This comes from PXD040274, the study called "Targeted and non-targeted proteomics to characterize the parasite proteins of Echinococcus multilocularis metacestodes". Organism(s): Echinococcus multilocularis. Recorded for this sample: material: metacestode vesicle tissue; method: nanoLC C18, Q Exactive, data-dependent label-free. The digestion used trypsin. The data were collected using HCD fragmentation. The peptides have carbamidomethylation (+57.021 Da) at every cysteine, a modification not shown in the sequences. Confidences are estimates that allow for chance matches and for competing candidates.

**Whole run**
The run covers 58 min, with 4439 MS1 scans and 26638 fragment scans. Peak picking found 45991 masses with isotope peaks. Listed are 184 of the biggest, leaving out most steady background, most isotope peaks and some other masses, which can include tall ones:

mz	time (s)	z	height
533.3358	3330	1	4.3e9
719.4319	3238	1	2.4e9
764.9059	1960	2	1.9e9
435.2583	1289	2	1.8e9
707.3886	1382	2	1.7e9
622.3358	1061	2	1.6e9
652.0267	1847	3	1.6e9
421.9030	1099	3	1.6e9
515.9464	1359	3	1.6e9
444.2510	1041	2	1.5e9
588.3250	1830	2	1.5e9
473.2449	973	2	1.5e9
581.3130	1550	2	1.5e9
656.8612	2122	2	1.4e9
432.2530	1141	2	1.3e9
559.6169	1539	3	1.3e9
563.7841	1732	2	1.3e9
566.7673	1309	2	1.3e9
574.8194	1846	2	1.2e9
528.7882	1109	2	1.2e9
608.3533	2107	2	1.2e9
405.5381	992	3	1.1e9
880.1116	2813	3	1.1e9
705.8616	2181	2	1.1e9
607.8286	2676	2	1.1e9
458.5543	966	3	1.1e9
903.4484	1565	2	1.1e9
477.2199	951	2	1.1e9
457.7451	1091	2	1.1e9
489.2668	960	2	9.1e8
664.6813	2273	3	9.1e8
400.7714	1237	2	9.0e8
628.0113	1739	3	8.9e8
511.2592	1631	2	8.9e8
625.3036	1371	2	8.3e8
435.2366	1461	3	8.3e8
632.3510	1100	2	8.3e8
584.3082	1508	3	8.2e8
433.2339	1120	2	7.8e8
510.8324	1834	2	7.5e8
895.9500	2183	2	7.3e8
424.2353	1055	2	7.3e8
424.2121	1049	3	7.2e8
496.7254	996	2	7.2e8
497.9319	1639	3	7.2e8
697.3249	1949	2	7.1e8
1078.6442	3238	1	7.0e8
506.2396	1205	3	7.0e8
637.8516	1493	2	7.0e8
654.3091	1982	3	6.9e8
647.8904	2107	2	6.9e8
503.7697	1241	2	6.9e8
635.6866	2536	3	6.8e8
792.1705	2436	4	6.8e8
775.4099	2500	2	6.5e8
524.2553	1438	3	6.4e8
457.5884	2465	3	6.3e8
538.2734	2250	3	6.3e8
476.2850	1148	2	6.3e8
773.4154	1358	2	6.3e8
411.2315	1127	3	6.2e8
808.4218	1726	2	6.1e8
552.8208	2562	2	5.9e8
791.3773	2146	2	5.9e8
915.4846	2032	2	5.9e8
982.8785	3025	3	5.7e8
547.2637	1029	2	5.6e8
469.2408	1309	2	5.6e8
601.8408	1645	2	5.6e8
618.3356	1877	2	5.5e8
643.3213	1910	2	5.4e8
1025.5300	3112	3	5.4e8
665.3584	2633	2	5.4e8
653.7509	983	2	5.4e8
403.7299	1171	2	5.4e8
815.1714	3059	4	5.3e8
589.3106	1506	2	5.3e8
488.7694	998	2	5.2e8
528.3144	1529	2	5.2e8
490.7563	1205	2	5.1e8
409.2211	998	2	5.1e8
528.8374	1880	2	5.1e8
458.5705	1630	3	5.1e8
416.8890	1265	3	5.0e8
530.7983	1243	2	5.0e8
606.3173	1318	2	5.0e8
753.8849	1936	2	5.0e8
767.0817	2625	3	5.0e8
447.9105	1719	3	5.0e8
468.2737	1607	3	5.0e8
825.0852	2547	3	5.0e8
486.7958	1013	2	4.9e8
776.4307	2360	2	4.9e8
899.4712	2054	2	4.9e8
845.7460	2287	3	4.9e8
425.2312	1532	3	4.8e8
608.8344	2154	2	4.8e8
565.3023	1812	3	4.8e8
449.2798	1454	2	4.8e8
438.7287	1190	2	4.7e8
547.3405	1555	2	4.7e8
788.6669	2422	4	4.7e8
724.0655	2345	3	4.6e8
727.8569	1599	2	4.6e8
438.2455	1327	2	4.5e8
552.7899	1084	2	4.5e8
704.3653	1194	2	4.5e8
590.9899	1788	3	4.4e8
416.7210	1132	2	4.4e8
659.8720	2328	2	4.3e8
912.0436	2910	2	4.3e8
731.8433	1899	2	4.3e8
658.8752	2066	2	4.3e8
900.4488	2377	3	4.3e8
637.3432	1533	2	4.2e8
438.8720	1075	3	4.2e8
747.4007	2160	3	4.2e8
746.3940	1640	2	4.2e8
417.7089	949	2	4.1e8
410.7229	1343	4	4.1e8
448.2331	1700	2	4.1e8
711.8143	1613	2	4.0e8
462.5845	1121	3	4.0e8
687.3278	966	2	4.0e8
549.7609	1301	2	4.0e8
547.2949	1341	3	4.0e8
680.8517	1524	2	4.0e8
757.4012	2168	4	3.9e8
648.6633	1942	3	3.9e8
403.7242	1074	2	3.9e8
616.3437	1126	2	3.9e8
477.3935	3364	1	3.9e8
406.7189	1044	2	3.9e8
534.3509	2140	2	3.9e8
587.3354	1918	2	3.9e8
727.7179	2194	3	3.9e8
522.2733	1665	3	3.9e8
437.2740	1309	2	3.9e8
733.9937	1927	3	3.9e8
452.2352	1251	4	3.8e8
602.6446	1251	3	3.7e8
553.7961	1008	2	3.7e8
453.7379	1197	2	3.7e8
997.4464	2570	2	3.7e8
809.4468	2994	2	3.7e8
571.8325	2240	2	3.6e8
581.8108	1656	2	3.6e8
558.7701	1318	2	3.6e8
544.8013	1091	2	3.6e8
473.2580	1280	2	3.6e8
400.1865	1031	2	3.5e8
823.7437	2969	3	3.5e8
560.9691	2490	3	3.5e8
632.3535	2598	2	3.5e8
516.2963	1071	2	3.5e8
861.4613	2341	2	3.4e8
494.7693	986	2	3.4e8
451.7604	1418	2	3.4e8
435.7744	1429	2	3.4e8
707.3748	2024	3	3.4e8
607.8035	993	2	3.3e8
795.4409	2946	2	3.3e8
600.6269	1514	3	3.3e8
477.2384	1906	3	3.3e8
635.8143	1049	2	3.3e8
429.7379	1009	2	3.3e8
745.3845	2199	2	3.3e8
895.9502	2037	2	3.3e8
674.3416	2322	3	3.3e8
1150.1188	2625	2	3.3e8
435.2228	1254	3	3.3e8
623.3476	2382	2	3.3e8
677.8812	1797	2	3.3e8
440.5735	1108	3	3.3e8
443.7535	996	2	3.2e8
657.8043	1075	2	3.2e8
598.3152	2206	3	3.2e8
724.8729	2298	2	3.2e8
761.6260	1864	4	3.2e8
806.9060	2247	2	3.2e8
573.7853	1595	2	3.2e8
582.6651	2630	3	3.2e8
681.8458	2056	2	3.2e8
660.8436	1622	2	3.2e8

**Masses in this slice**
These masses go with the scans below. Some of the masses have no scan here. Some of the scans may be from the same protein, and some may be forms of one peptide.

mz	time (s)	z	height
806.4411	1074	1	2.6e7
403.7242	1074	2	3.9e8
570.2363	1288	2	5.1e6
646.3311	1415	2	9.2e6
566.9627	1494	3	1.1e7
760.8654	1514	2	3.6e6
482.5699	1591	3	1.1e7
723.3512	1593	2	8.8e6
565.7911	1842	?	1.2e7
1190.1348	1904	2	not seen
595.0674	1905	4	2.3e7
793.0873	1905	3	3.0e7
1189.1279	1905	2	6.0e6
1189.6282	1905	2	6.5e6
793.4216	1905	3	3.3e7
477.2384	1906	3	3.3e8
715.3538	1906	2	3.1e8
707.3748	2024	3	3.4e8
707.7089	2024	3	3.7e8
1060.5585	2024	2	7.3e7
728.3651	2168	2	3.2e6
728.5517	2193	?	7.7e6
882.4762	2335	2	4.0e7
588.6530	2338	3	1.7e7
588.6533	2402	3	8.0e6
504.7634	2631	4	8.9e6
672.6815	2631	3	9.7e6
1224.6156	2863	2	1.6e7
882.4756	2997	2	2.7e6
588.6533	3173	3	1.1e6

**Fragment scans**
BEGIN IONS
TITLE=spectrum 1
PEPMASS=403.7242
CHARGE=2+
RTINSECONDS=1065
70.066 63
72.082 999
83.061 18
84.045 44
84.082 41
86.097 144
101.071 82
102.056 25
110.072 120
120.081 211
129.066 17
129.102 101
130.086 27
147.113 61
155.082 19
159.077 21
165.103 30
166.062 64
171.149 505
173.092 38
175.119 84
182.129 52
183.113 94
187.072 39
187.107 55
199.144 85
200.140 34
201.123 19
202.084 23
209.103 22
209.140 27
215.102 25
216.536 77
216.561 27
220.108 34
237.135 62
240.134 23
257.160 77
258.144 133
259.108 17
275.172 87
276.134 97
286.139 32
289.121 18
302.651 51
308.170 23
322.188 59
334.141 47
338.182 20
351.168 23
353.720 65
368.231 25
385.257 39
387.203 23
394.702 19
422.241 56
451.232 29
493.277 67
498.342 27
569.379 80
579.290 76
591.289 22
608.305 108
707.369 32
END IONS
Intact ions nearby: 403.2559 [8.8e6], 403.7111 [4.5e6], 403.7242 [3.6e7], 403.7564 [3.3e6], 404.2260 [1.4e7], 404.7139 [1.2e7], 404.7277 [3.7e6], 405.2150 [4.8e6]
Best match: VVDAFQK
Estimated confidence: 99%
Source protein: Endophilin B1 (EmuJ_000550800, A0A068Y7A4)
Fragment matches:
72.082: immonium V
84.045: immonium Q-NH3
84.082: immonium K-NH3
101.071: immonium Q
120.081: immonium F
129.102: y1-H2O
130.086: y1-NH3
147.113: y1
159.077: internal-DA-CO
171.149: a2
187.072: internal-DA
187.107: internal-VD-CO
199.144: b2
215.102: internal-VD
257.160: y2-H2O
258.144: y2-NH3
275.172: y2
276.134: internal-FQ
286.139: internal-VDA
334.141: internal-DAF
422.241: y3
493.277: y4
608.305: y5
707.369: y6
Probably co-isolated: VHAIPLR (2+, m/z 403.26): y1 175.119, b2 237.135, b3 308.170, y3 385.257, y4 498.342, y5 569.379

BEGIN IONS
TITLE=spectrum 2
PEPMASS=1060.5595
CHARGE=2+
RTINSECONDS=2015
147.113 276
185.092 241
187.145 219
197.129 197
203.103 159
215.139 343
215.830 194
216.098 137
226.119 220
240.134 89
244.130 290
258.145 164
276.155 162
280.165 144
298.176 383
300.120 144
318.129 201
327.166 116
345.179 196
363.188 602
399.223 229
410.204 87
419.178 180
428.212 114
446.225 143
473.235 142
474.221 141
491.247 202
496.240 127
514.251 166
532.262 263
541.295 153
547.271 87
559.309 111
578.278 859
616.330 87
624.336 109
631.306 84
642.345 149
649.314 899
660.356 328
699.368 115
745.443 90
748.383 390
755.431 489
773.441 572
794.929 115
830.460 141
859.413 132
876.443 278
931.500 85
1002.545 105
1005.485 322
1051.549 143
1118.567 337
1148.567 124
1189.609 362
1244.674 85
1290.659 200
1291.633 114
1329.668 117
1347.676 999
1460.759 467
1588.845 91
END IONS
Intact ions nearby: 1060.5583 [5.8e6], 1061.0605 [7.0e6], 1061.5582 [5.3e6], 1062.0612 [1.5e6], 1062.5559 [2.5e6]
Best match: ITTTDKLGTALEQVASQSEK
Estimated confidence: 99%
Source protein: Endophilin B1 (EmuJ_000550800, A0A068Y7A4)
Fragment matches:
147.113: y1
185.092: internal-TT-H2O
187.145: a2
197.129: b2-H2O
203.103: internal-TT
215.139: b2
216.098: internal-SQ
244.130: internal-DK
258.145: y2-H2O
276.155: y2
298.176: b3-H2O
300.120: internal-TTD-H2O
318.129: internal-TTD
345.179: y3-H2O
363.188: y3
399.223: b4-H2O
419.178: internal-TTTD
428.212: internal-EQVA
446.225: internal-TTDK
473.235: y4-H2O
474.221: y4-NH3
491.247: y4
514.251: b5-H2O
532.262: b5
578.278: y5
631.306: y6-H2O
642.345: b6-H2O
649.314: y6
660.356: b6
745.443: a7
748.383: y7
755.431: b7-H2O
773.441: b7
794.929: y15++
830.460: b8
859.413: y8-NH3
876.443: y8
1002.545: b10
1005.485: y9
1051.549: precursor-H2O++
1118.567: y10
1189.609: y11
1244.674: b12
1290.659: y12
1329.668: y13-H2O
1347.676: y13
1460.759: y14
1588.845: y15

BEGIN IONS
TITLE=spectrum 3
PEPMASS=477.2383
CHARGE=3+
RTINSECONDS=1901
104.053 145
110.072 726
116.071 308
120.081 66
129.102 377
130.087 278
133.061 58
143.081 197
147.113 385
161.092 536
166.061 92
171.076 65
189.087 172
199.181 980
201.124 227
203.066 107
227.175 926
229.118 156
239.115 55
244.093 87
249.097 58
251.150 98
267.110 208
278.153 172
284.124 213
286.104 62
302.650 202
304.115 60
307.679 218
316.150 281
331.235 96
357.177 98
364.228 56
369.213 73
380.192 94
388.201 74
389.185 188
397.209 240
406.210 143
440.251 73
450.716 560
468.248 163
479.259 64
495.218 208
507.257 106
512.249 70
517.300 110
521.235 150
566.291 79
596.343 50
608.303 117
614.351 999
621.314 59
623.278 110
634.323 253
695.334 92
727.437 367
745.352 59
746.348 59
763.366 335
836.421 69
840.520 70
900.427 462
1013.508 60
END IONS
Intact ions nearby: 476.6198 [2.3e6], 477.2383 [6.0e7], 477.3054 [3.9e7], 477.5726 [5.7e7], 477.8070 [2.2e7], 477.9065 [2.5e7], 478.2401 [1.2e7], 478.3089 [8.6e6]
Best match: TSDLIHEIDQMK
Estimated confidence: 99%
Source protein: Endophilin B1 (EmuJ_000550800, A0A068Y7A4)
Fragment matches:
104.053: immonium M
110.072: immonium H
129.102: y1-H2O
130.087: y1-NH3
147.113: y1
161.092: a2
171.076: b2-H2O
189.087: b2
278.153: y2
286.104: b3-H2O
304.115: b3
316.150: internal-SDL
357.177: internal-IDQ
380.192: internal-IHE
388.201: y3-H2O
389.185: y3-NH3
406.210: y3
450.716: y7++
479.259: internal-DLIH
495.218: internal-HEID
507.257: y8++
521.235: y4
621.314: y10++
634.323: y5
745.352: y6-H2O
763.366: y6
900.427: y7
1013.508: y8

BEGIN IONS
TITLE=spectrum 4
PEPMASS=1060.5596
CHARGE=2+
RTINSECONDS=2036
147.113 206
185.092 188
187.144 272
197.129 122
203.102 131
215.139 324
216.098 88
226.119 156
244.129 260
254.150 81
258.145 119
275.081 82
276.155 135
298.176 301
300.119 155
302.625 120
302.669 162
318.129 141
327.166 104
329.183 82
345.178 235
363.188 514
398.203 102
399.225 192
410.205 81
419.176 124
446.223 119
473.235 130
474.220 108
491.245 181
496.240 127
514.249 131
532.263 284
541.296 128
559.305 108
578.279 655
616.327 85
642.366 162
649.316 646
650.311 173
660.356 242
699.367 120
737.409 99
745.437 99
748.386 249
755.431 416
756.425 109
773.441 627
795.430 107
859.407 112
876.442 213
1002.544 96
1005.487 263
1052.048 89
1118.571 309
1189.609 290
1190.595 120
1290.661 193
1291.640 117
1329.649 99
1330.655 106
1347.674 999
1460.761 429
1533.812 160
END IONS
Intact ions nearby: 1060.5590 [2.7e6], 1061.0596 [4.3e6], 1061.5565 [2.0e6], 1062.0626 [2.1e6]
The same precursor as scan 2 and at about the same time. The peaks in common include that scan's y7, y8, y9, y10, y11, y12, y13 and y14.
Best match: ITTTDKLGTALEQVASQSEK
Estimated confidence: 99%
Source protein: Endophilin B1 (EmuJ_000550800, A0A068Y7A4)
Fragment matches:
147.113: y1
185.092: internal-TT-H2O
187.144: a2
197.129: b2-H2O
203.102: internal-TT
215.139: b2
216.098: internal-SQ
244.129: internal-DK
258.145: y2-H2O
276.155: y2
298.176: b3-H2O
300.119: internal-TTD-H2O
318.129: internal-TTD
345.178: y3-H2O
363.188: y3
399.225: b4-H2O
419.176: internal-TTTD
446.223: internal-TTDK
473.235: y4-H2O
474.220: y4-NH3
491.245: y4
514.249: b5-H2O
532.263: b5
578.279: y5
649.316: y6
660.356: b6
748.386: y7
755.431: b7-H2O
773.441: b7
876.442: y8
1002.544: b10
1005.487: y9
1052.048: precursor-NH3++
1118.571: y10
1189.609: y11
1290.661: y12
1330.655: y13-NH3
1347.674: y13
1460.761: y14

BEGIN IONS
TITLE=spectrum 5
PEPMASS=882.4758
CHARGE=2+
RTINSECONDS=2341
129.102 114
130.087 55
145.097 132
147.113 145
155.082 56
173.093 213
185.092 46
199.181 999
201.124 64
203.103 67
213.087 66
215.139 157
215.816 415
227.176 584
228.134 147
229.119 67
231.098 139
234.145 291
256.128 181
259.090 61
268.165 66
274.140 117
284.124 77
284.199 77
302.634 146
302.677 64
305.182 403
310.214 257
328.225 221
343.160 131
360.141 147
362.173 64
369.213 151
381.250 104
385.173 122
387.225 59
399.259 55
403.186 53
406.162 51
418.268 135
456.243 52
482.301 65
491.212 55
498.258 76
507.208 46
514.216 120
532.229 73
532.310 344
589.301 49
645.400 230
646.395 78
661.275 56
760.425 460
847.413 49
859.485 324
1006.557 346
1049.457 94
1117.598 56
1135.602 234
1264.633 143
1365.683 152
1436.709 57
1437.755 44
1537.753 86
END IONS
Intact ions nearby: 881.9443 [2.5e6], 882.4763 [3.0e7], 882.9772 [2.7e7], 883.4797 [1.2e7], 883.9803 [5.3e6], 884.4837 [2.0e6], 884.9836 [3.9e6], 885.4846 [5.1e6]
Best match: IITATEEFVDINIASK
Estimated confidence: 99%
Source protein: Endophilin B1 (EmuJ_000550800, A0A068Y7A4)
Fragment matches:
129.102: y1-H2O
130.087: y1-NH3
145.097: internal-TA-CO
147.113: y1
155.082: internal-TA-H2O
173.093: internal-TA
199.181: a2
201.124: internal-DI-CO
203.103: internal-TE-CO
213.087: internal-TE-H2O
215.139: internal-IT
227.176: b2
228.134: internal-IN
229.119: internal-DI
231.098: internal-TE
234.145: y2
256.128: internal-TAT-H2O
259.090: internal-EE
274.140: internal-TAT
305.182: y3
310.214: b3-H2O
328.225: b3
343.160: internal-DIN
360.141: internal-TEE
362.173: internal-FVD
381.250: b4-H2O
387.225: internal-ITAT
399.259: b4
406.162: internal-EEF
418.268: y4
456.243: internal-DINI
482.301: b5-H2O
491.212: internal-EFVD
507.208: internal-TEEF
532.310: y5
645.400: y6
760.425: y7
859.485: y8
1006.557: y9
1117.598: y10-H2O
1135.602: y10
1264.633: y11
1365.683: y12
1436.709: y13
1537.753: y14

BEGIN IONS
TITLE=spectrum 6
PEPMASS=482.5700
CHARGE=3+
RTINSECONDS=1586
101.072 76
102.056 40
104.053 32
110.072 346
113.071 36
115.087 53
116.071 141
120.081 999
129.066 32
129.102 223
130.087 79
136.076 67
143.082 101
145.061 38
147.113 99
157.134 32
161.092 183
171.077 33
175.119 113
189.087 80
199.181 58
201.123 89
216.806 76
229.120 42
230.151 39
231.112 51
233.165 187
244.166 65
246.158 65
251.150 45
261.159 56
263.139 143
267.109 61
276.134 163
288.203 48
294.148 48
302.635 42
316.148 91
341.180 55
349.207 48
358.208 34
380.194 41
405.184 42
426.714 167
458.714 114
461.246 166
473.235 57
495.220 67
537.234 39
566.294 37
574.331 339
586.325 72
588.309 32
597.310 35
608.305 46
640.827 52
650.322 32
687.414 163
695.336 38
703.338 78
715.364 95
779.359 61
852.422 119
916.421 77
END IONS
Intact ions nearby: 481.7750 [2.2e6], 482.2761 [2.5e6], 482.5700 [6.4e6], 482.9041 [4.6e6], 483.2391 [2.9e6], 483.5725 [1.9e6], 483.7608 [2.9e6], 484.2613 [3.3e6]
Against scan 3, the neutral mass is about 16.00 Da heavier. Recurring here: scan 3's b2 and y1. Moved by the same mass: scan 3's y2 to 294.148, y4 to 537.234, y5 to 650.322, y6 to 779.359, y7 to 916.421.
Best match: TSDLIHEIDQM(+15.99)K
Estimated confidence: 99%
Source protein: Endophilin B1 (EmuJ_000550800, A0A068Y7A4)
Fragment matches:
101.072: immonium Q
102.056: immonium E
104.053: immonium M
110.072: immonium H
129.102: y1-H2O
130.087: y1-NH3
147.113: y1
161.092: a2
171.077: b2-H2O
189.087: b2
230.151: y2-CH4SO
294.148: y2
316.148: internal-SDL
358.208: y3-CH4SO
380.194: internal-IHE
405.184: y3-NH3
426.714: y7-CH4SO++
458.714: y7++
473.235: y4-CH4SO
495.220: internal-HEID
537.234: y4
650.322: y5
715.364: y6-CH4SO
779.359: y6
852.422: y7-CH4SO
916.421: y7

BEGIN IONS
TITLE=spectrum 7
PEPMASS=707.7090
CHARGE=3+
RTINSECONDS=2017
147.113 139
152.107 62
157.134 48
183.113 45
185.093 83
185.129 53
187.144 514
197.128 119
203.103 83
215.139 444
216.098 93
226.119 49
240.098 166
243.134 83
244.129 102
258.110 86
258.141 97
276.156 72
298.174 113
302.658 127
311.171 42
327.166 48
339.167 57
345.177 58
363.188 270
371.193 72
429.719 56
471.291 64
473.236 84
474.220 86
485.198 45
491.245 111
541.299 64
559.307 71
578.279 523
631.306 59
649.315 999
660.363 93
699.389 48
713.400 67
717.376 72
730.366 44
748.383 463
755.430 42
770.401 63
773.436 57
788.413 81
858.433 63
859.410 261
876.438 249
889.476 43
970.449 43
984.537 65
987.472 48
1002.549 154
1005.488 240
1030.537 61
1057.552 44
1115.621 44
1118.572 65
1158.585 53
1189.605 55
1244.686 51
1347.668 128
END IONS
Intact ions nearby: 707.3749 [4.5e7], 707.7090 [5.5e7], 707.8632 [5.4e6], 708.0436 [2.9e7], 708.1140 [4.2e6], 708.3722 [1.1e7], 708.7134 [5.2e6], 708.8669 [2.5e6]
Best match: ITTTDKLGTALEQVASQSEK picked at isotope +1
Estimated confidence: 99%
Source protein: Endophilin B1 (EmuJ_000550800, A0A068Y7A4)
Fragment matches:
147.113: y1
157.134: internal-AL-CO
185.093: internal-TT-H2O
185.129: internal-AL
187.144: a2
197.128: b2-H2O
203.103: internal-TT
215.139: b2
216.098: internal-SQ
240.098: internal-EQ-H2O
243.134: internal-LE
244.129: internal-DK
258.110: internal-EQ
258.141: y2-H2O
276.156: y2
298.174: b3-H2O
345.177: y3-H2O
363.188: y3
371.193: internal-LEQ
429.719: y8-H2O++
473.236: y4-H2O
474.220: y4-NH3
491.245: y4
578.279: y5
631.306: y6-H2O
649.315: y6
660.363: b6
730.366: y7-H2O
748.383: y7
755.430: b7-H2O
773.436: b7
858.433: y8-H2O
859.410: y8-NH3
876.438: y8
984.537: b10-H2O
987.472: y9-H2O
1002.549: b10
1005.488: y9
1115.621: b11
1118.572: y10
1189.605: y11
1244.686: b12
1347.668: y13

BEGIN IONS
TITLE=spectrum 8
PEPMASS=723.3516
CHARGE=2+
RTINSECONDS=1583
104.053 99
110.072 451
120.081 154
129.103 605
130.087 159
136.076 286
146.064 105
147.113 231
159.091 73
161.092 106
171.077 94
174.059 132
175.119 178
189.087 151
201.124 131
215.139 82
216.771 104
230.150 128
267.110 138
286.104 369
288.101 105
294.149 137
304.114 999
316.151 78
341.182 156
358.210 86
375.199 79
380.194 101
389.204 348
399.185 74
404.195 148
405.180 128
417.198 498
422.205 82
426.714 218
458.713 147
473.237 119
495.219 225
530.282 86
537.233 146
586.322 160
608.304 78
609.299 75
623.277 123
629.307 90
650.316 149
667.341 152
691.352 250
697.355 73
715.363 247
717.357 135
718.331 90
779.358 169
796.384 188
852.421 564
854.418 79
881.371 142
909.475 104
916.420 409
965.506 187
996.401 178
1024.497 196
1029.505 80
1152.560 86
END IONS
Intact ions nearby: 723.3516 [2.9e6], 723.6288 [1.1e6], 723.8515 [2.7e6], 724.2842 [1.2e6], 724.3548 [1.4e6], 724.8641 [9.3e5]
Same neutral mass as scan 6, at another charge and at about the same time. Shared peaks include that scan's b2, y1, y2, y4, y5, y6, y7 and y7++.
Best match: TSDLIHEIDQM(+15.99)K
Estimated confidence: 99%
Source protein: Endophilin B1 (EmuJ_000550800, A0A068Y7A4)
Fragment matches:
104.053: immonium M
110.072: immonium H
129.103: y1-H2O
130.087: y1-NH3
147.113: y1
161.092: a2
171.077: b2-H2O
189.087: b2
230.150: y2-CH4SO
267.110: internal-HE
286.104: b3-H2O
294.149: y2
304.114: b3
316.151: internal-SDL
358.210: y3-CH4SO
380.194: internal-IHE
389.204: a4
399.185: b4-H2O
404.195: y3-H2O
405.180: y3-NH3
417.198: b4
422.205: y3
426.714: y7-CH4SO++
458.713: y7++
473.237: y4-CH4SO
495.219: internal-HEID
530.282: b5
537.233: y4
586.322: y5-CH4SO
629.307: y10++
650.316: y5
667.341: b6
691.352: precursor-CH4SO++
715.363: y6-CH4SO
779.358: y6
796.384: b7
852.421: y7-CH4SO
909.475: b8
916.420: y7
965.506: y8-CH4SO
1024.497: b9
1029.505: y8
1152.560: b10

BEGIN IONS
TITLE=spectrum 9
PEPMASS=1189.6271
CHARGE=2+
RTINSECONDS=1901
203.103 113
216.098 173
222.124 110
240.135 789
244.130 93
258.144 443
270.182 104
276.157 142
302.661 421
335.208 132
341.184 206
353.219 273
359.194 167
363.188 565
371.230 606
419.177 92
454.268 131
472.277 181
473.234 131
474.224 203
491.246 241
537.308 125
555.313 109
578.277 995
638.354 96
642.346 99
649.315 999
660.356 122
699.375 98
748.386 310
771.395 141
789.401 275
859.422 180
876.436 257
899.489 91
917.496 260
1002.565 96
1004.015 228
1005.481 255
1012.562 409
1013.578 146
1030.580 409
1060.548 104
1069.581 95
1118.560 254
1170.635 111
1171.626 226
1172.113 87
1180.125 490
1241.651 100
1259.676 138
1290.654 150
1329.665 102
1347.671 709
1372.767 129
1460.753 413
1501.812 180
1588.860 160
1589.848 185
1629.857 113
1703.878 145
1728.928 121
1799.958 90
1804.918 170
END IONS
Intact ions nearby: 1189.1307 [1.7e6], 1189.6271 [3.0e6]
Best match: EKITTTDKLGTALEQVASQSEK picked at isotope +1
Estimated confidence: 99%
Source protein: Endophilin B1 (EmuJ_000550800, A0A068Y7A4)
Fragment matches:
203.103: internal-TT
216.098: internal-SQ
240.135: b2-H2O
244.130: internal-DK
258.144: b2
276.157: y2
353.219: b3-H2O
363.188: y3
371.230: b3
419.177: internal-TTTD
454.268: b4-H2O
472.277: b4
473.234: y4-H2O
474.224: y4-NH3
491.246: y4
555.313: b5-H2O
578.277: y5
649.315: y6
748.386: y7
771.395: b7-H2O
789.401: b7
859.422: y8-NH3
876.436: y8
899.489: b8-H2O
917.496: b8
1004.015: y19++
1005.481: y9
1012.562: b9-H2O
1030.580: b9
1060.548: y20++
1069.581: b10-H2O
1118.560: y10
1170.635: b11-H2O
1171.626: b11-NH3
1180.125: precursor-H2O++
1241.651: b12-H2O
1259.676: b12
1290.654: y12
1329.665: y13-H2O
1347.671: y13
1372.767: b13
1460.753: y14
1501.812: b14
1588.860: y15
1629.857: b15
1703.878: y16
1728.928: b16
1799.958: b17
1804.918: y17

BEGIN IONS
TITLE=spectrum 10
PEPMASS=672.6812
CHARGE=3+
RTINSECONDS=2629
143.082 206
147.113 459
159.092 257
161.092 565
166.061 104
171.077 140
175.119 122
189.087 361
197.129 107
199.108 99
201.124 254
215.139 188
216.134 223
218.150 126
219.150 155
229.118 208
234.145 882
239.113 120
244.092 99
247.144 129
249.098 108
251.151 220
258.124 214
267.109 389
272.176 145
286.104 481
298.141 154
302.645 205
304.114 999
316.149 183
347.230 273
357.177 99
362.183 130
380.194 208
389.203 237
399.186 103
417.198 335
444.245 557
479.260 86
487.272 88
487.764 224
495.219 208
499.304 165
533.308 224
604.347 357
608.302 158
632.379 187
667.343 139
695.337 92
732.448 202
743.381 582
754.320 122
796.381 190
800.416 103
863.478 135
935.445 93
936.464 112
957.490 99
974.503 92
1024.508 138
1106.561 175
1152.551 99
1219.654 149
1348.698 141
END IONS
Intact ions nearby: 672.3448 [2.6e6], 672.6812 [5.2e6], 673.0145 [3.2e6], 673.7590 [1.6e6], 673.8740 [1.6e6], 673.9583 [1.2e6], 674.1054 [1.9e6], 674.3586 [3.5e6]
Best match: TSDLIHEIDQMKAWISK picked at isotope +1
Estimated confidence: 99%
Source protein: Endophilin B1 (EmuJ_000550800, A0A068Y7A4)
Fragment matches:
147.113: y1
159.092: immonium W
161.092: a2
171.077: b2-H2O
189.087: b2
201.124: internal-IS
216.134: y2-H2O
229.118: internal-DL
234.145: y2
239.113: internal-HE-CO
244.092: internal-DQ
249.098: internal-HE-H2O
251.151: internal-IH
258.124: internal-AW
267.109: internal-HE
286.104: b3-H2O
298.141: internal-SDL-H2O
304.114: b3
316.149: internal-SDL
347.230: y3
357.177: internal-IDQ
362.183: internal-IHE-H2O
380.194: internal-IHE
389.203: a4
399.186: b4-H2O
417.198: b4
479.260: internal-DLIH
487.272: y8-H2O++
487.764: y8-NH3++
495.219: internal-HEID
499.304: internal-KAWI
533.308: y4
604.347: y5
667.343: b6
732.448: y6
743.381: y12++
796.381: b7
863.478: y7
957.490: y16++
974.503: y8-NH3
1024.508: b9
1106.561: y9
1152.551: b10
1219.654: y10
1348.698: y11

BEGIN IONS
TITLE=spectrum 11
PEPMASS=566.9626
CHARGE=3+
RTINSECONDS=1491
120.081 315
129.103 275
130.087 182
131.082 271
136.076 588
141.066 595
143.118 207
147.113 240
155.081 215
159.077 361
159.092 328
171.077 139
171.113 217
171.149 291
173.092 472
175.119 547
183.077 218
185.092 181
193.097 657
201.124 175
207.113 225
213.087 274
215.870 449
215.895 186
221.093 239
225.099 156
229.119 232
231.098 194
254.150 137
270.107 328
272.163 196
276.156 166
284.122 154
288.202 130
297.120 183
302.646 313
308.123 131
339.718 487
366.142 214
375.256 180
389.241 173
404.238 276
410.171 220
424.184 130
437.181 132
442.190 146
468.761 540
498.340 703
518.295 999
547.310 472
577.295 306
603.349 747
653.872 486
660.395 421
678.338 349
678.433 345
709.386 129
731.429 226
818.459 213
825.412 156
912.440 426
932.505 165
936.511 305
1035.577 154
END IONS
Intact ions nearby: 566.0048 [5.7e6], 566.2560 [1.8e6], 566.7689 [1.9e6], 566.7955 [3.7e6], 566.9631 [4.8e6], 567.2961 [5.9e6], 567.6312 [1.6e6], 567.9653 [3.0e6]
Best match: no peptide assigned

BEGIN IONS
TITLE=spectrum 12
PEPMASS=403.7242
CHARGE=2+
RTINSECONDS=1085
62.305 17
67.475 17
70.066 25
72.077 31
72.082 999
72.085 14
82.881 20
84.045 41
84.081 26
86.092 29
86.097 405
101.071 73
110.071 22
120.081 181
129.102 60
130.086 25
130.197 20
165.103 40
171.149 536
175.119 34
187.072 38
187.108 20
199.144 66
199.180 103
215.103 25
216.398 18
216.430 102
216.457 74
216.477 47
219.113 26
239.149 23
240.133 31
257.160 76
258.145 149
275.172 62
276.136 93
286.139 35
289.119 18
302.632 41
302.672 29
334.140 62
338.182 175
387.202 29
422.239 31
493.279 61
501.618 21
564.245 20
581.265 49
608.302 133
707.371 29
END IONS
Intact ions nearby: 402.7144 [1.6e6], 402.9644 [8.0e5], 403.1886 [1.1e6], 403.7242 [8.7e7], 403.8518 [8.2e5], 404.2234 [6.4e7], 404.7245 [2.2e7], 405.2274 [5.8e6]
The same precursor as scan 1 and at about the same time. Recurring here: that scan's b2, y2, y3, y4, y5 and y6.
Best match: VVDAFQK
Estimated confidence: 99%
Source protein: Endophilin B1 (EmuJ_000550800, A0A068Y7A4)
Fragment matches:
72.082: immonium V
84.045: immonium Q-NH3
84.081: immonium K-NH3
101.071: immonium Q
120.081: immonium F
129.102: y1-H2O
130.086: y1-NH3
171.149: a2
187.072: internal-DA
187.108: internal-VD-CO
199.144: b2
215.103: internal-VD
219.113: internal-AF
257.160: y2-H2O
258.145: y2-NH3
275.172: y2
276.136: internal-FQ
286.139: internal-VDA
334.140: internal-DAF
422.239: y3
493.279: y4
608.302: y5
707.371: y6

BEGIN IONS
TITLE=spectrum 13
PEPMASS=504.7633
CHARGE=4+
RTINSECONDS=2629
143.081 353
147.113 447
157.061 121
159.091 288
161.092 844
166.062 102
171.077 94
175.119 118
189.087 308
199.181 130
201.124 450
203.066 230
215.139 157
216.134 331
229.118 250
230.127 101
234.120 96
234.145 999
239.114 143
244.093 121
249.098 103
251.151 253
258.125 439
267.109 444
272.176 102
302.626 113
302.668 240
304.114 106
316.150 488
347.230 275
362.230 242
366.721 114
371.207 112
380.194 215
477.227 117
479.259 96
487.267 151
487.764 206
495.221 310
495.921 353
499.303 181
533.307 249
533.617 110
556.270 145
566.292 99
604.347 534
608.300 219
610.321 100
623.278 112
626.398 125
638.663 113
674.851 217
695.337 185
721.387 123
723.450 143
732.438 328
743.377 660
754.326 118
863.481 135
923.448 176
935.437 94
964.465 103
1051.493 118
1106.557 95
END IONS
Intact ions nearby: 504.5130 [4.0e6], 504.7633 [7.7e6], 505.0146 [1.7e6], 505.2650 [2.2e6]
Best match: TSDLIHEIDQMKAWISK picked at isotope +1
Estimated confidence: 99%
Source protein: Endophilin B1 (EmuJ_000550800, A0A068Y7A4)
Fragment matches:
147.113: y1
159.091: immonium W
161.092: a2
171.077: b2-H2O
189.087: b2
201.124: internal-IS
203.066: internal-SD
216.134: y2-H2O
229.118: internal-DL
230.127: internal-AW-CO
234.145: y2
239.114: internal-HE-CO
244.093: internal-DQ
249.098: internal-HE-H2O
251.151: internal-IH
258.125: internal-AW
267.109: internal-HE
304.114: b3
316.150: internal-SDL
347.230: y3
366.721: y6++
371.207: internal-AWI
380.194: internal-IHE
479.259: internal-DLIH
487.267: y8-H2O++
487.764: y8-NH3++
495.221: internal-HEID
495.921: y12+++
499.303: internal-KAWI
533.307: y4
533.617: y13+++
604.347: y5
610.321: y10++
638.663: y16+++
674.851: y11++
732.438: y6
743.377: y12++
863.481: y7
1106.557: y9

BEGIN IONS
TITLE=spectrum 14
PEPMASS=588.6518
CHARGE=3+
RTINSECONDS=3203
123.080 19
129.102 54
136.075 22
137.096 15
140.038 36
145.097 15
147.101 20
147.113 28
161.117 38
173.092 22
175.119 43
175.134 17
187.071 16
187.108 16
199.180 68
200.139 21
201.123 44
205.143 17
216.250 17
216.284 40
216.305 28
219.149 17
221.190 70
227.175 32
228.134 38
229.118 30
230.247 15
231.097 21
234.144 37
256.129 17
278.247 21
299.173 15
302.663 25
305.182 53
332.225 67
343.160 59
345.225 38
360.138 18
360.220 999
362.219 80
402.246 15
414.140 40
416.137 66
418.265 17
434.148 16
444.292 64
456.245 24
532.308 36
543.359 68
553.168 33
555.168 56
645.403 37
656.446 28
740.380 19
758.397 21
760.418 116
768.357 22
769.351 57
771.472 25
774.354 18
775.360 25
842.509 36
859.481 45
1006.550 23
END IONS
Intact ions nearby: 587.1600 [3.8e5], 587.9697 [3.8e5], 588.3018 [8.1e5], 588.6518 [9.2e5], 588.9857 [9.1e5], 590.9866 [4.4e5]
Same neutral mass as scan 5, in a different charge state, but 14 min later. The peaks in common include scan 5's y1, y2, y3, y4, y5, y7, y8 and y9.
Best match: IITATEEFVDINIASK
Estimated confidence: 99%
Source protein: Endophilin B1 (EmuJ_000550800, A0A068Y7A4)
Fragment matches:
129.102: y1-H2O
147.113: y1
199.180: a2
201.123: y4-NH3++
227.175: b2
234.144: y2
305.182: y3
418.265: y4
532.308: y5
740.380: b7-H2O
758.397: b7
760.418: y7
859.481: y8
1006.550: y9

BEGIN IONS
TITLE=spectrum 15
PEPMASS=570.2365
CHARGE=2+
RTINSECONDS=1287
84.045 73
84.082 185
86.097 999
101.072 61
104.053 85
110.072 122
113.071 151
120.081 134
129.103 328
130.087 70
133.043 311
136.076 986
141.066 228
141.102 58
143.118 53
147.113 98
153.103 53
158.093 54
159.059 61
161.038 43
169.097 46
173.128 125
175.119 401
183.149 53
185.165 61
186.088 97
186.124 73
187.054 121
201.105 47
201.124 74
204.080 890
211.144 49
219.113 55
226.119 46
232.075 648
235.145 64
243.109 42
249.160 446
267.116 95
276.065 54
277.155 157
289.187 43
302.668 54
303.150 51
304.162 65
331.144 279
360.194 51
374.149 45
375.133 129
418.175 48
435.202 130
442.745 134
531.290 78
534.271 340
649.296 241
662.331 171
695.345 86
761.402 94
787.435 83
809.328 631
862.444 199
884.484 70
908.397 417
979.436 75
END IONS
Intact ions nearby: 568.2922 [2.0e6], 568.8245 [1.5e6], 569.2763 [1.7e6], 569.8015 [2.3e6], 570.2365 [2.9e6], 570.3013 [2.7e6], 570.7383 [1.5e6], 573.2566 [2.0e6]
Best match: CAVCDVMER
Estimated confidence: 99%
Source protein: Ubiquitin-conjugating enzyme E2 Z (EmuJ_000260000, A0A087W2D0)
Fragment matches:
84.045: immonium E-H2O
104.053: immonium M
133.043: a1
158.093: y1-NH3
175.119: y1
204.080: a2
232.075: b2
276.065: internal-CD
303.150: a3
304.162: y2
331.144: b3
375.133: internal-VCD
418.175: y3-NH3
435.202: y3
534.271: y4
649.296: y5
809.328: y6
908.397: y7
979.436: y8
Probably co-isolated: IYTVMNQAAK (2+, m/z 569.80): y1 147.113, b2 277.155, y3 289.187, y5 531.290, y6 662.331, y7 761.402, y8 862.444

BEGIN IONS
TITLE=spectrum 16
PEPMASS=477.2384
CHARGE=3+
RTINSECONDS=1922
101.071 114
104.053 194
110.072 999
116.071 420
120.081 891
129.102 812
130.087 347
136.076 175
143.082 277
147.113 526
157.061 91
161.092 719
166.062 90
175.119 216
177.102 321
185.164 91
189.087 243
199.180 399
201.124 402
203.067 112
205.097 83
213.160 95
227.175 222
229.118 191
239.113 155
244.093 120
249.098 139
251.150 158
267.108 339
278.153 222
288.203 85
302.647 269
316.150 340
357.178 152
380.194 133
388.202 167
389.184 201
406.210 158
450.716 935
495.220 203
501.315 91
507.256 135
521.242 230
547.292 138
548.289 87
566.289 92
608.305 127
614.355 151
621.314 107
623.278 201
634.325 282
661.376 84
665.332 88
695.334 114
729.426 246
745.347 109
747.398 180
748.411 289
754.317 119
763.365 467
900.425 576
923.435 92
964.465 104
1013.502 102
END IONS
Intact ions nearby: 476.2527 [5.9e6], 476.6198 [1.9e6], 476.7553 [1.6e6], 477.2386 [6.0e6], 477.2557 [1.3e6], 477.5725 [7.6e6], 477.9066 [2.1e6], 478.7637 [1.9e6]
Same precursor as scan 3 and at about the same time. Recurring here: scan 3's y4, y5, y6, y7, y7++, y8, y8++ and y10++.
Best match: TSDLIHEIDQMK
Estimated confidence: 99%
Source protein: Endophilin B1 (EmuJ_000550800, A0A068Y7A4)
Fragment matches:
101.071: immonium Q
104.053: immonium M
110.072: immonium H
129.102: y1-H2O
130.087: y1-NH3
147.113: y1
161.092: a2
189.087: b2
199.180: internal-LI-CO
201.124: internal-DL-CO
203.067: internal-SD
227.175: internal-LI
229.118: internal-DL
239.113: internal-HE-CO
244.093: internal-DQ
249.098: internal-HE-H2O
251.150: internal-IH
267.108: internal-HE
278.153: y2
316.150: internal-SDL
357.178: internal-IDQ
380.194: internal-IHE
388.202: y3-H2O
389.184: y3-NH3
406.210: y3
450.716: y7++
495.220: internal-HEID
507.256: y8++
521.242: y4
621.314: y10++
634.325: y5
763.365: y6
900.425: y7
1013.502: y8

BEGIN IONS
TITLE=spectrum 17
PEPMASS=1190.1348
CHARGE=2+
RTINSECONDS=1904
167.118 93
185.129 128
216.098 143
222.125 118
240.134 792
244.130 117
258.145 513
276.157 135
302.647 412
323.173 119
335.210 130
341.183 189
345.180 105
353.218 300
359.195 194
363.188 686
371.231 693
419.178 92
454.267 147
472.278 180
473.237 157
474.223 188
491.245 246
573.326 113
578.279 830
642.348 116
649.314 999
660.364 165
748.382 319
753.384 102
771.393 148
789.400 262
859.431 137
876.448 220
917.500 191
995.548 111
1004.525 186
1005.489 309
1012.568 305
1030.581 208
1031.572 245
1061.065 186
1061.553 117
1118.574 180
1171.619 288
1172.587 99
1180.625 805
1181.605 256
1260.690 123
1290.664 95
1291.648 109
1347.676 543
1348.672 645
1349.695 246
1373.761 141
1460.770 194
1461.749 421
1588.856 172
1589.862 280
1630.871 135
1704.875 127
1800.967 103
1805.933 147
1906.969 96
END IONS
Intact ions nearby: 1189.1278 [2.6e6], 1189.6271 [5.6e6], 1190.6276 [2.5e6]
Best match: EKITTTDKLGTALEQVASQSEK picked at isotope +2
Estimated confidence: 99%
Source protein: Endophilin B1 (EmuJ_000550800, A0A068Y7A4)
Fragment matches:
185.129: internal-AL
216.098: internal-SQ
240.134: b2-H2O
244.130: internal-DK
258.145: b2
276.157: y2
345.180: y3-H2O
353.218: b3-H2O
363.188: y3
371.231: b3
419.178: internal-TTTD
454.267: b4-H2O
472.278: b4
473.237: y4-H2O
474.223: y4-NH3
491.245: y4
573.326: b5
578.279: y5
649.314: y6
748.382: y7
771.393: b7-H2O
789.400: b7
876.448: y8
917.500: b8
1005.489: y9
1012.568: b9-H2O
1030.581: b9
1118.574: y10
1171.619: b11-NH3
1172.587: y11-NH3
1180.625: precursor-NH3++
1290.664: y12
1347.676: y13
1348.672: y13 isotope
1460.770: y14
1588.856: y15
1589.862: y15 isotope

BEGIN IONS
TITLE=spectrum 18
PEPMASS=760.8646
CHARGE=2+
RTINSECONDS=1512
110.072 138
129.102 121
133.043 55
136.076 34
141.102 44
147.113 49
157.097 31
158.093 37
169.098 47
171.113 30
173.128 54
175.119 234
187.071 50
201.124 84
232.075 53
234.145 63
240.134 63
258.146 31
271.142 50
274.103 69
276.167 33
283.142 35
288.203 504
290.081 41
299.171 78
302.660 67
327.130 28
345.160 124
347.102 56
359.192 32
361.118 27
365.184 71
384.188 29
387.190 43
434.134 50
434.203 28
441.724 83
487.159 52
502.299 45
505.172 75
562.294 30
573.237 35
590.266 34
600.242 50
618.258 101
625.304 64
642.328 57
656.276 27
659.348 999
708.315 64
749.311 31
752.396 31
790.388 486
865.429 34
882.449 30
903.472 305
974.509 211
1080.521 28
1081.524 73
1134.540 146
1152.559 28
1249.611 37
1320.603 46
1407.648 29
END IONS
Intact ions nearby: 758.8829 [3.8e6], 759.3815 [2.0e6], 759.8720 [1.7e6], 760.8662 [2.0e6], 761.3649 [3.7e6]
Best match: ISGECALMPSAQTR
Estimated confidence: 99%
Source protein: Ubiquitin-conjugating enzyme E2 Z (EmuJ_000260000, A0A087W2D0)
Fragment matches:
133.043: immonium C(cam)
158.093: y1-NH3
173.128: a2
175.119: y1
187.071: internal-GE
201.124: b2
232.075: internal-CA
240.134: b3-H2O
258.146: b3
274.103: internal-SGE
276.167: y2
290.081: internal-EC
345.160: internal-CAL
347.102: internal-GEC
359.192: a4
361.118: internal-ECA
384.188: internal-PSAQ
387.190: b4
434.134: internal-SGEC
562.294: y5
600.242: b6-H2O
618.258: b6
642.328: y6-NH3
659.348: y6
790.388: y7
903.472: y8
974.509: y9
1134.540: y10
1320.603: y12
1407.648: y13

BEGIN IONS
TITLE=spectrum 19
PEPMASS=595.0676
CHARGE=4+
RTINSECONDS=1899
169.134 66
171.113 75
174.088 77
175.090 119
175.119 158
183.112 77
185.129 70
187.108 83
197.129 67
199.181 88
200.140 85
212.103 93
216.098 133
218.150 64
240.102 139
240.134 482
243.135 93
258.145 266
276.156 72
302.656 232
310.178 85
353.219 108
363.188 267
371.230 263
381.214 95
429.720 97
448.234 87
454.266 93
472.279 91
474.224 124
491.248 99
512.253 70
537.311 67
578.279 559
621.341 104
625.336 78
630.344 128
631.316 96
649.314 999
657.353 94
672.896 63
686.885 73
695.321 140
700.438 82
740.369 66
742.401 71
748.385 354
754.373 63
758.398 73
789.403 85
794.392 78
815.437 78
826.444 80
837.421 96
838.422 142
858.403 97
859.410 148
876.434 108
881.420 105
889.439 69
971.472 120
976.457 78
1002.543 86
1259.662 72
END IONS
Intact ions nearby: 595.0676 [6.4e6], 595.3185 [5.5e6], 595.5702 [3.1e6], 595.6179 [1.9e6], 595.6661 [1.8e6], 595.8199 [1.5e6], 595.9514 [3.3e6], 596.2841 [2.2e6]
Compared with scan 4, this peptide measures about 257.14 Da heavier. Shared peaks include that scan's y2, y3, y4, y5, y6, y7 and y8. Shifted by that mass: scan 4's b2 to 472.279 (b4 here), b5 to 789.403 (b7 here).
Best match: EKITTTDKLGTALEQVASQSEK
Estimated confidence: 99%
Source protein: Endophilin B1 (EmuJ_000550800, A0A068Y7A4)
Fragment matches:
171.113: internal-LG
185.129: internal-AL
216.098: internal-SQ
240.134: b2-H2O
243.135: internal-LE
258.145: b2
276.156: y2
353.219: b3-H2O
363.188: y3
371.230: b3
429.720: y8-H2O++
454.266: b4-H2O
472.279: b4
474.224: y4-NH3
491.248: y4
578.279: y5
621.341: b12-H2O++
630.344: b12++
631.316: y6-H2O
649.314: y6
657.353: b6-NH3
686.885: b13++
742.401: b14-H2O++
748.385: y7
789.403: b7
815.437: b15++
859.410: y8-NH3
876.434: y8

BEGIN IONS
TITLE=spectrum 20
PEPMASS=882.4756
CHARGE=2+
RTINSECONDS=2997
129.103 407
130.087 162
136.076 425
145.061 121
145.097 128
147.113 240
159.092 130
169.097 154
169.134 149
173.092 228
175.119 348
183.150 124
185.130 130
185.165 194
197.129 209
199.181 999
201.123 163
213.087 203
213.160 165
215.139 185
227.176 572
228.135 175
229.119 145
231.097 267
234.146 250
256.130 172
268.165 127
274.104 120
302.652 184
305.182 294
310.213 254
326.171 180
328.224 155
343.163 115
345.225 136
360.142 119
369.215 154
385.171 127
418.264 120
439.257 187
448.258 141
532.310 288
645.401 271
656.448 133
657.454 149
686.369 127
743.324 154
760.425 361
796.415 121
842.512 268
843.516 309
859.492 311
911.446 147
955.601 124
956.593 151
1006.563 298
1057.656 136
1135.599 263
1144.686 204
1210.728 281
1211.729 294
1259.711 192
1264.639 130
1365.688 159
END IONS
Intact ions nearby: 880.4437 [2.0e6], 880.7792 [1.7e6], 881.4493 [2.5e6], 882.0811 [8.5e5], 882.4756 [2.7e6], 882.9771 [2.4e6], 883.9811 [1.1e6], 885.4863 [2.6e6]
Same precursor as scan 5, but 11 min later. The peaks in common include that scan's y5, y6, y7, y8, y9, y10, y11 and y12.
Best match: IITATEEFVDINIASK
Estimated confidence: 99%
Source protein: Endophilin B1 (EmuJ_000550800, A0A068Y7A4)
Fragment matches:
129.103: y1-H2O
130.087: y1-NH3
147.113: y1
199.181: a2
227.176: b2
234.146: y2
305.182: y3
310.213: b3-H2O
328.224: b3
343.163: internal-DIN
360.142: internal-TEE
418.264: y4
532.310: y5
645.401: y6
760.425: y7
859.492: y8
1006.563: y9
1135.599: y10
1264.639: y11
1365.688: y12

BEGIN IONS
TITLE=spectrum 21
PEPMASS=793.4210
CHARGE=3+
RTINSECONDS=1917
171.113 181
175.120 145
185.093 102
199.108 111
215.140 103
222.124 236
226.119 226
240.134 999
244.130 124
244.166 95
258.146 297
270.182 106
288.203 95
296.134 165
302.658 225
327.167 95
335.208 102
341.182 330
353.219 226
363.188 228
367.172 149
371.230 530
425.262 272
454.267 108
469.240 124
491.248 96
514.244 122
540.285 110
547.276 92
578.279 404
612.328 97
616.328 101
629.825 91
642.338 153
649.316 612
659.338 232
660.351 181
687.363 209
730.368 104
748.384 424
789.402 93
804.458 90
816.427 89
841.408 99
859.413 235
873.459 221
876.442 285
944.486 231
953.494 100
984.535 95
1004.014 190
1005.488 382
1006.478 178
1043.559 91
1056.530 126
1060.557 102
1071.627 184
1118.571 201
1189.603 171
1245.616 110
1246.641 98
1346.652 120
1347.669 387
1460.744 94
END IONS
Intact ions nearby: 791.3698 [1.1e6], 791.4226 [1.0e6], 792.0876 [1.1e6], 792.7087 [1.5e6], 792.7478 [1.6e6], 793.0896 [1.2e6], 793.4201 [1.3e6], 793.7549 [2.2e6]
Best match: EKITTTDKLGTALEQVASQSEK picked at isotope +1
Estimated confidence: 99%
Source protein: Endophilin B1 (EmuJ_000550800, A0A068Y7A4)
Fragment matches:
171.113: internal-LG
215.140: internal-IT
240.134: b2-H2O
244.130: internal-DK
258.146: b2
353.219: b3-H2O
363.188: y3
371.230: b3
454.267: b4-H2O
491.248: y4
578.279: y5
649.316: y6
730.368: y7-H2O
748.384: y7
789.402: b7
859.413: y8-NH3
876.442: y8
944.486: y18-H2O++
953.494: y18++
1004.014: y19++
1005.488: y9
1060.557: y20++
1118.571: y10
1189.603: y11
1347.669: y13
1460.744: y14

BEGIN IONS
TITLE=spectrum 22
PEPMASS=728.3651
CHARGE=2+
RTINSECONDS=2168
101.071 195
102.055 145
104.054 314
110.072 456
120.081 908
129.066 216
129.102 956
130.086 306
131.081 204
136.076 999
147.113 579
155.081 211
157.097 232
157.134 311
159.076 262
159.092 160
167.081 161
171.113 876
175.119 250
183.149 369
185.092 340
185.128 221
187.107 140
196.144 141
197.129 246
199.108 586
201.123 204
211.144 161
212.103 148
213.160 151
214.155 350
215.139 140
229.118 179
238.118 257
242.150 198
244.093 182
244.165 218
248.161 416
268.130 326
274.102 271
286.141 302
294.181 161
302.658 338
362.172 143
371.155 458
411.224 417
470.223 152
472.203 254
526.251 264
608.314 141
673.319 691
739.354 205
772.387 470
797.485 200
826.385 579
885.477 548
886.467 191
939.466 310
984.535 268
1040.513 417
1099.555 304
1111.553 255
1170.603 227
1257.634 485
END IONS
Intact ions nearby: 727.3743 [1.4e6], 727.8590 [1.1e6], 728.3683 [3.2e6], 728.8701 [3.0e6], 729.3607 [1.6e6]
Best match: unassigned

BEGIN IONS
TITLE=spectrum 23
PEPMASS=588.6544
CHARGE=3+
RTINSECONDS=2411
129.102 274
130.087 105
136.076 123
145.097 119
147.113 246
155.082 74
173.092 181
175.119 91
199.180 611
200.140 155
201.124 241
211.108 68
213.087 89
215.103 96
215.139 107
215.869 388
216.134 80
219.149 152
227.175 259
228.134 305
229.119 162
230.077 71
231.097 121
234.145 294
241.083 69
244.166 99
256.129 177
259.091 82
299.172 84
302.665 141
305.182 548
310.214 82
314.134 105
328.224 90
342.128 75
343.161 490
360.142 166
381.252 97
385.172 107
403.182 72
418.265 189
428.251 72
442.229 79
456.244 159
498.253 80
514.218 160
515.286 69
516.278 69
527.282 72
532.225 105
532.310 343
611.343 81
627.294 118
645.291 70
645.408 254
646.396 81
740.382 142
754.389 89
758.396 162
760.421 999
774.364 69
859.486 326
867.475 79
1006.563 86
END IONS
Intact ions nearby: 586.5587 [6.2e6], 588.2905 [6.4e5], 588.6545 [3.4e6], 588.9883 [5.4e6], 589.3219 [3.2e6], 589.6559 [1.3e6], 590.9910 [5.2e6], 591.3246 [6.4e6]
Same neutral mass as scan 5, at another charge. The peaks in common include scan 5's y1, y2, y3, y4, y5, y7, y8 and y9.
Best match: IITATEEFVDINIASK
Estimated confidence: 99%
Source protein: Endophilin B1 (EmuJ_000550800, A0A068Y7A4)
Fragment matches:
129.102: y1-H2O
130.087: y1-NH3
145.097: internal-TA-CO
147.113: y1
155.082: internal-TA-H2O
173.092: internal-TA
199.180: a2
200.140: internal-IN-CO
201.124: y4-NH3++
213.087: internal-TE-H2O
215.103: internal-VD
215.139: internal-IT
216.134: y2-H2O
227.175: b2
228.134: internal-IN
229.119: internal-DI
231.097: internal-TE
234.145: y2
241.083: internal-EE-H2O
259.091: internal-EE
299.172: internal-NIA
305.182: y3
310.214: b3-H2O
328.224: b3
342.128: internal-TEE-H2O
343.161: internal-DIN
360.142: internal-TEE
381.252: b4-H2O
403.182: internal-TATE
418.265: y4
442.229: internal-VDIN
456.244: internal-DINI
515.286: y5-NH3
532.310: y5
611.343: b6-H2O
740.382: b7-H2O
758.396: b7
760.421: y7
859.486: y8
1006.563: y9

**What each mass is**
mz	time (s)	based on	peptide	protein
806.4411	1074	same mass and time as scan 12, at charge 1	VVDAFQK	Endophilin B1 (A0A068Y7A4)
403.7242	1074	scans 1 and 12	VVDAFQK	Endophilin B1 (A0A068Y7A4)
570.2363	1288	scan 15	CAVCDVMER	Ubiquitin-conjugating enzyme E2 Z (A0A087W2D0)
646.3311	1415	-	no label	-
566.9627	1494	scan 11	no label	-
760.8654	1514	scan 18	ISGECALMPSAQTR	Ubiquitin-conjugating enzyme E2 Z (A0A087W2D0)
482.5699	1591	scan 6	TSDLIHEIDQM(+15.99)K	Endophilin B1 (A0A068Y7A4)
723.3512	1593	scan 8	TSDLIHEIDQM(+15.99)K	Endophilin B1 (A0A068Y7A4)
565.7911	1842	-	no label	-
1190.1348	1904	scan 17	EKITTTDKLGTALEQVASQSEK picked at isotope +2	Endophilin B1 (A0A068Y7A4)
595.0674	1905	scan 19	EKITTTDKLGTALEQVASQSEK	Endophilin B1 (A0A068Y7A4)
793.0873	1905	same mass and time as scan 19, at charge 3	EKITTTDKLGTALEQVASQSEK	Endophilin B1 (A0A068Y7A4)
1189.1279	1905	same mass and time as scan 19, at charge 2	EKITTTDKLGTALEQVASQSEK	Endophilin B1 (A0A068Y7A4)
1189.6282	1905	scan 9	EKITTTDKLGTALEQVASQSEK picked at isotope +1	Endophilin B1 (A0A068Y7A4)
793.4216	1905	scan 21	EKITTTDKLGTALEQVASQSEK picked at isotope +1	Endophilin B1 (A0A068Y7A4)
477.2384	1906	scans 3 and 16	TSDLIHEIDQMK	Endophilin B1 (A0A068Y7A4)
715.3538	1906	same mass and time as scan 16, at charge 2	TSDLIHEIDQMK	Endophilin B1 (A0A068Y7A4)
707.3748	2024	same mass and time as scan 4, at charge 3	ITTTDKLGTALEQVASQSEK	Endophilin B1 (A0A068Y7A4)
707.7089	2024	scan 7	ITTTDKLGTALEQVASQSEK picked at isotope +1	Endophilin B1 (A0A068Y7A4)
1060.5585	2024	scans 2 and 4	ITTTDKLGTALEQVASQSEK	Endophilin B1 (A0A068Y7A4)
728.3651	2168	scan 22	no label	-
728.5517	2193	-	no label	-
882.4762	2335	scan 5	IITATEEFVDINIASK	Endophilin B1 (A0A068Y7A4)
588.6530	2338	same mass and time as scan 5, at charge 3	IITATEEFVDINIASK	Endophilin B1 (A0A068Y7A4)
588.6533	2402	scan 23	IITATEEFVDINIASK	Endophilin B1 (A0A068Y7A4)
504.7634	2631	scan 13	TSDLIHEIDQMKAWISK picked at isotope +1	Endophilin B1 (A0A068Y7A4)
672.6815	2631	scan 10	TSDLIHEIDQMKAWISK picked at isotope +1	Endophilin B1 (A0A068Y7A4)
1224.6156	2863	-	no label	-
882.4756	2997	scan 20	IITATEEFVDINIASK	Endophilin B1 (A0A068Y7A4)
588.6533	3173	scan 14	IITATEEFVDINIASK	Endophilin B1 (A0A068Y7A4)

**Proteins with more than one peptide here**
- Scans 1, 2, 3, 4, 5, 6, 7, 8, 9, 10, 12, 13, 14, 16, 17, 19, 20, 21 and 23: 6 peptides of Endophilin B1 (EmuJ_000550800, A0A068Y7A4). These scans cover residues 47-86 and 89-110 of its 252 residues.
- Scans 15 and 18: 2 peptides of Ubiquitin-conjugating enzyme E2 Z (EmuJ_000260000, A0A087W2D0). These scans cover residues 12-25 and 173-181 of its 246 residues.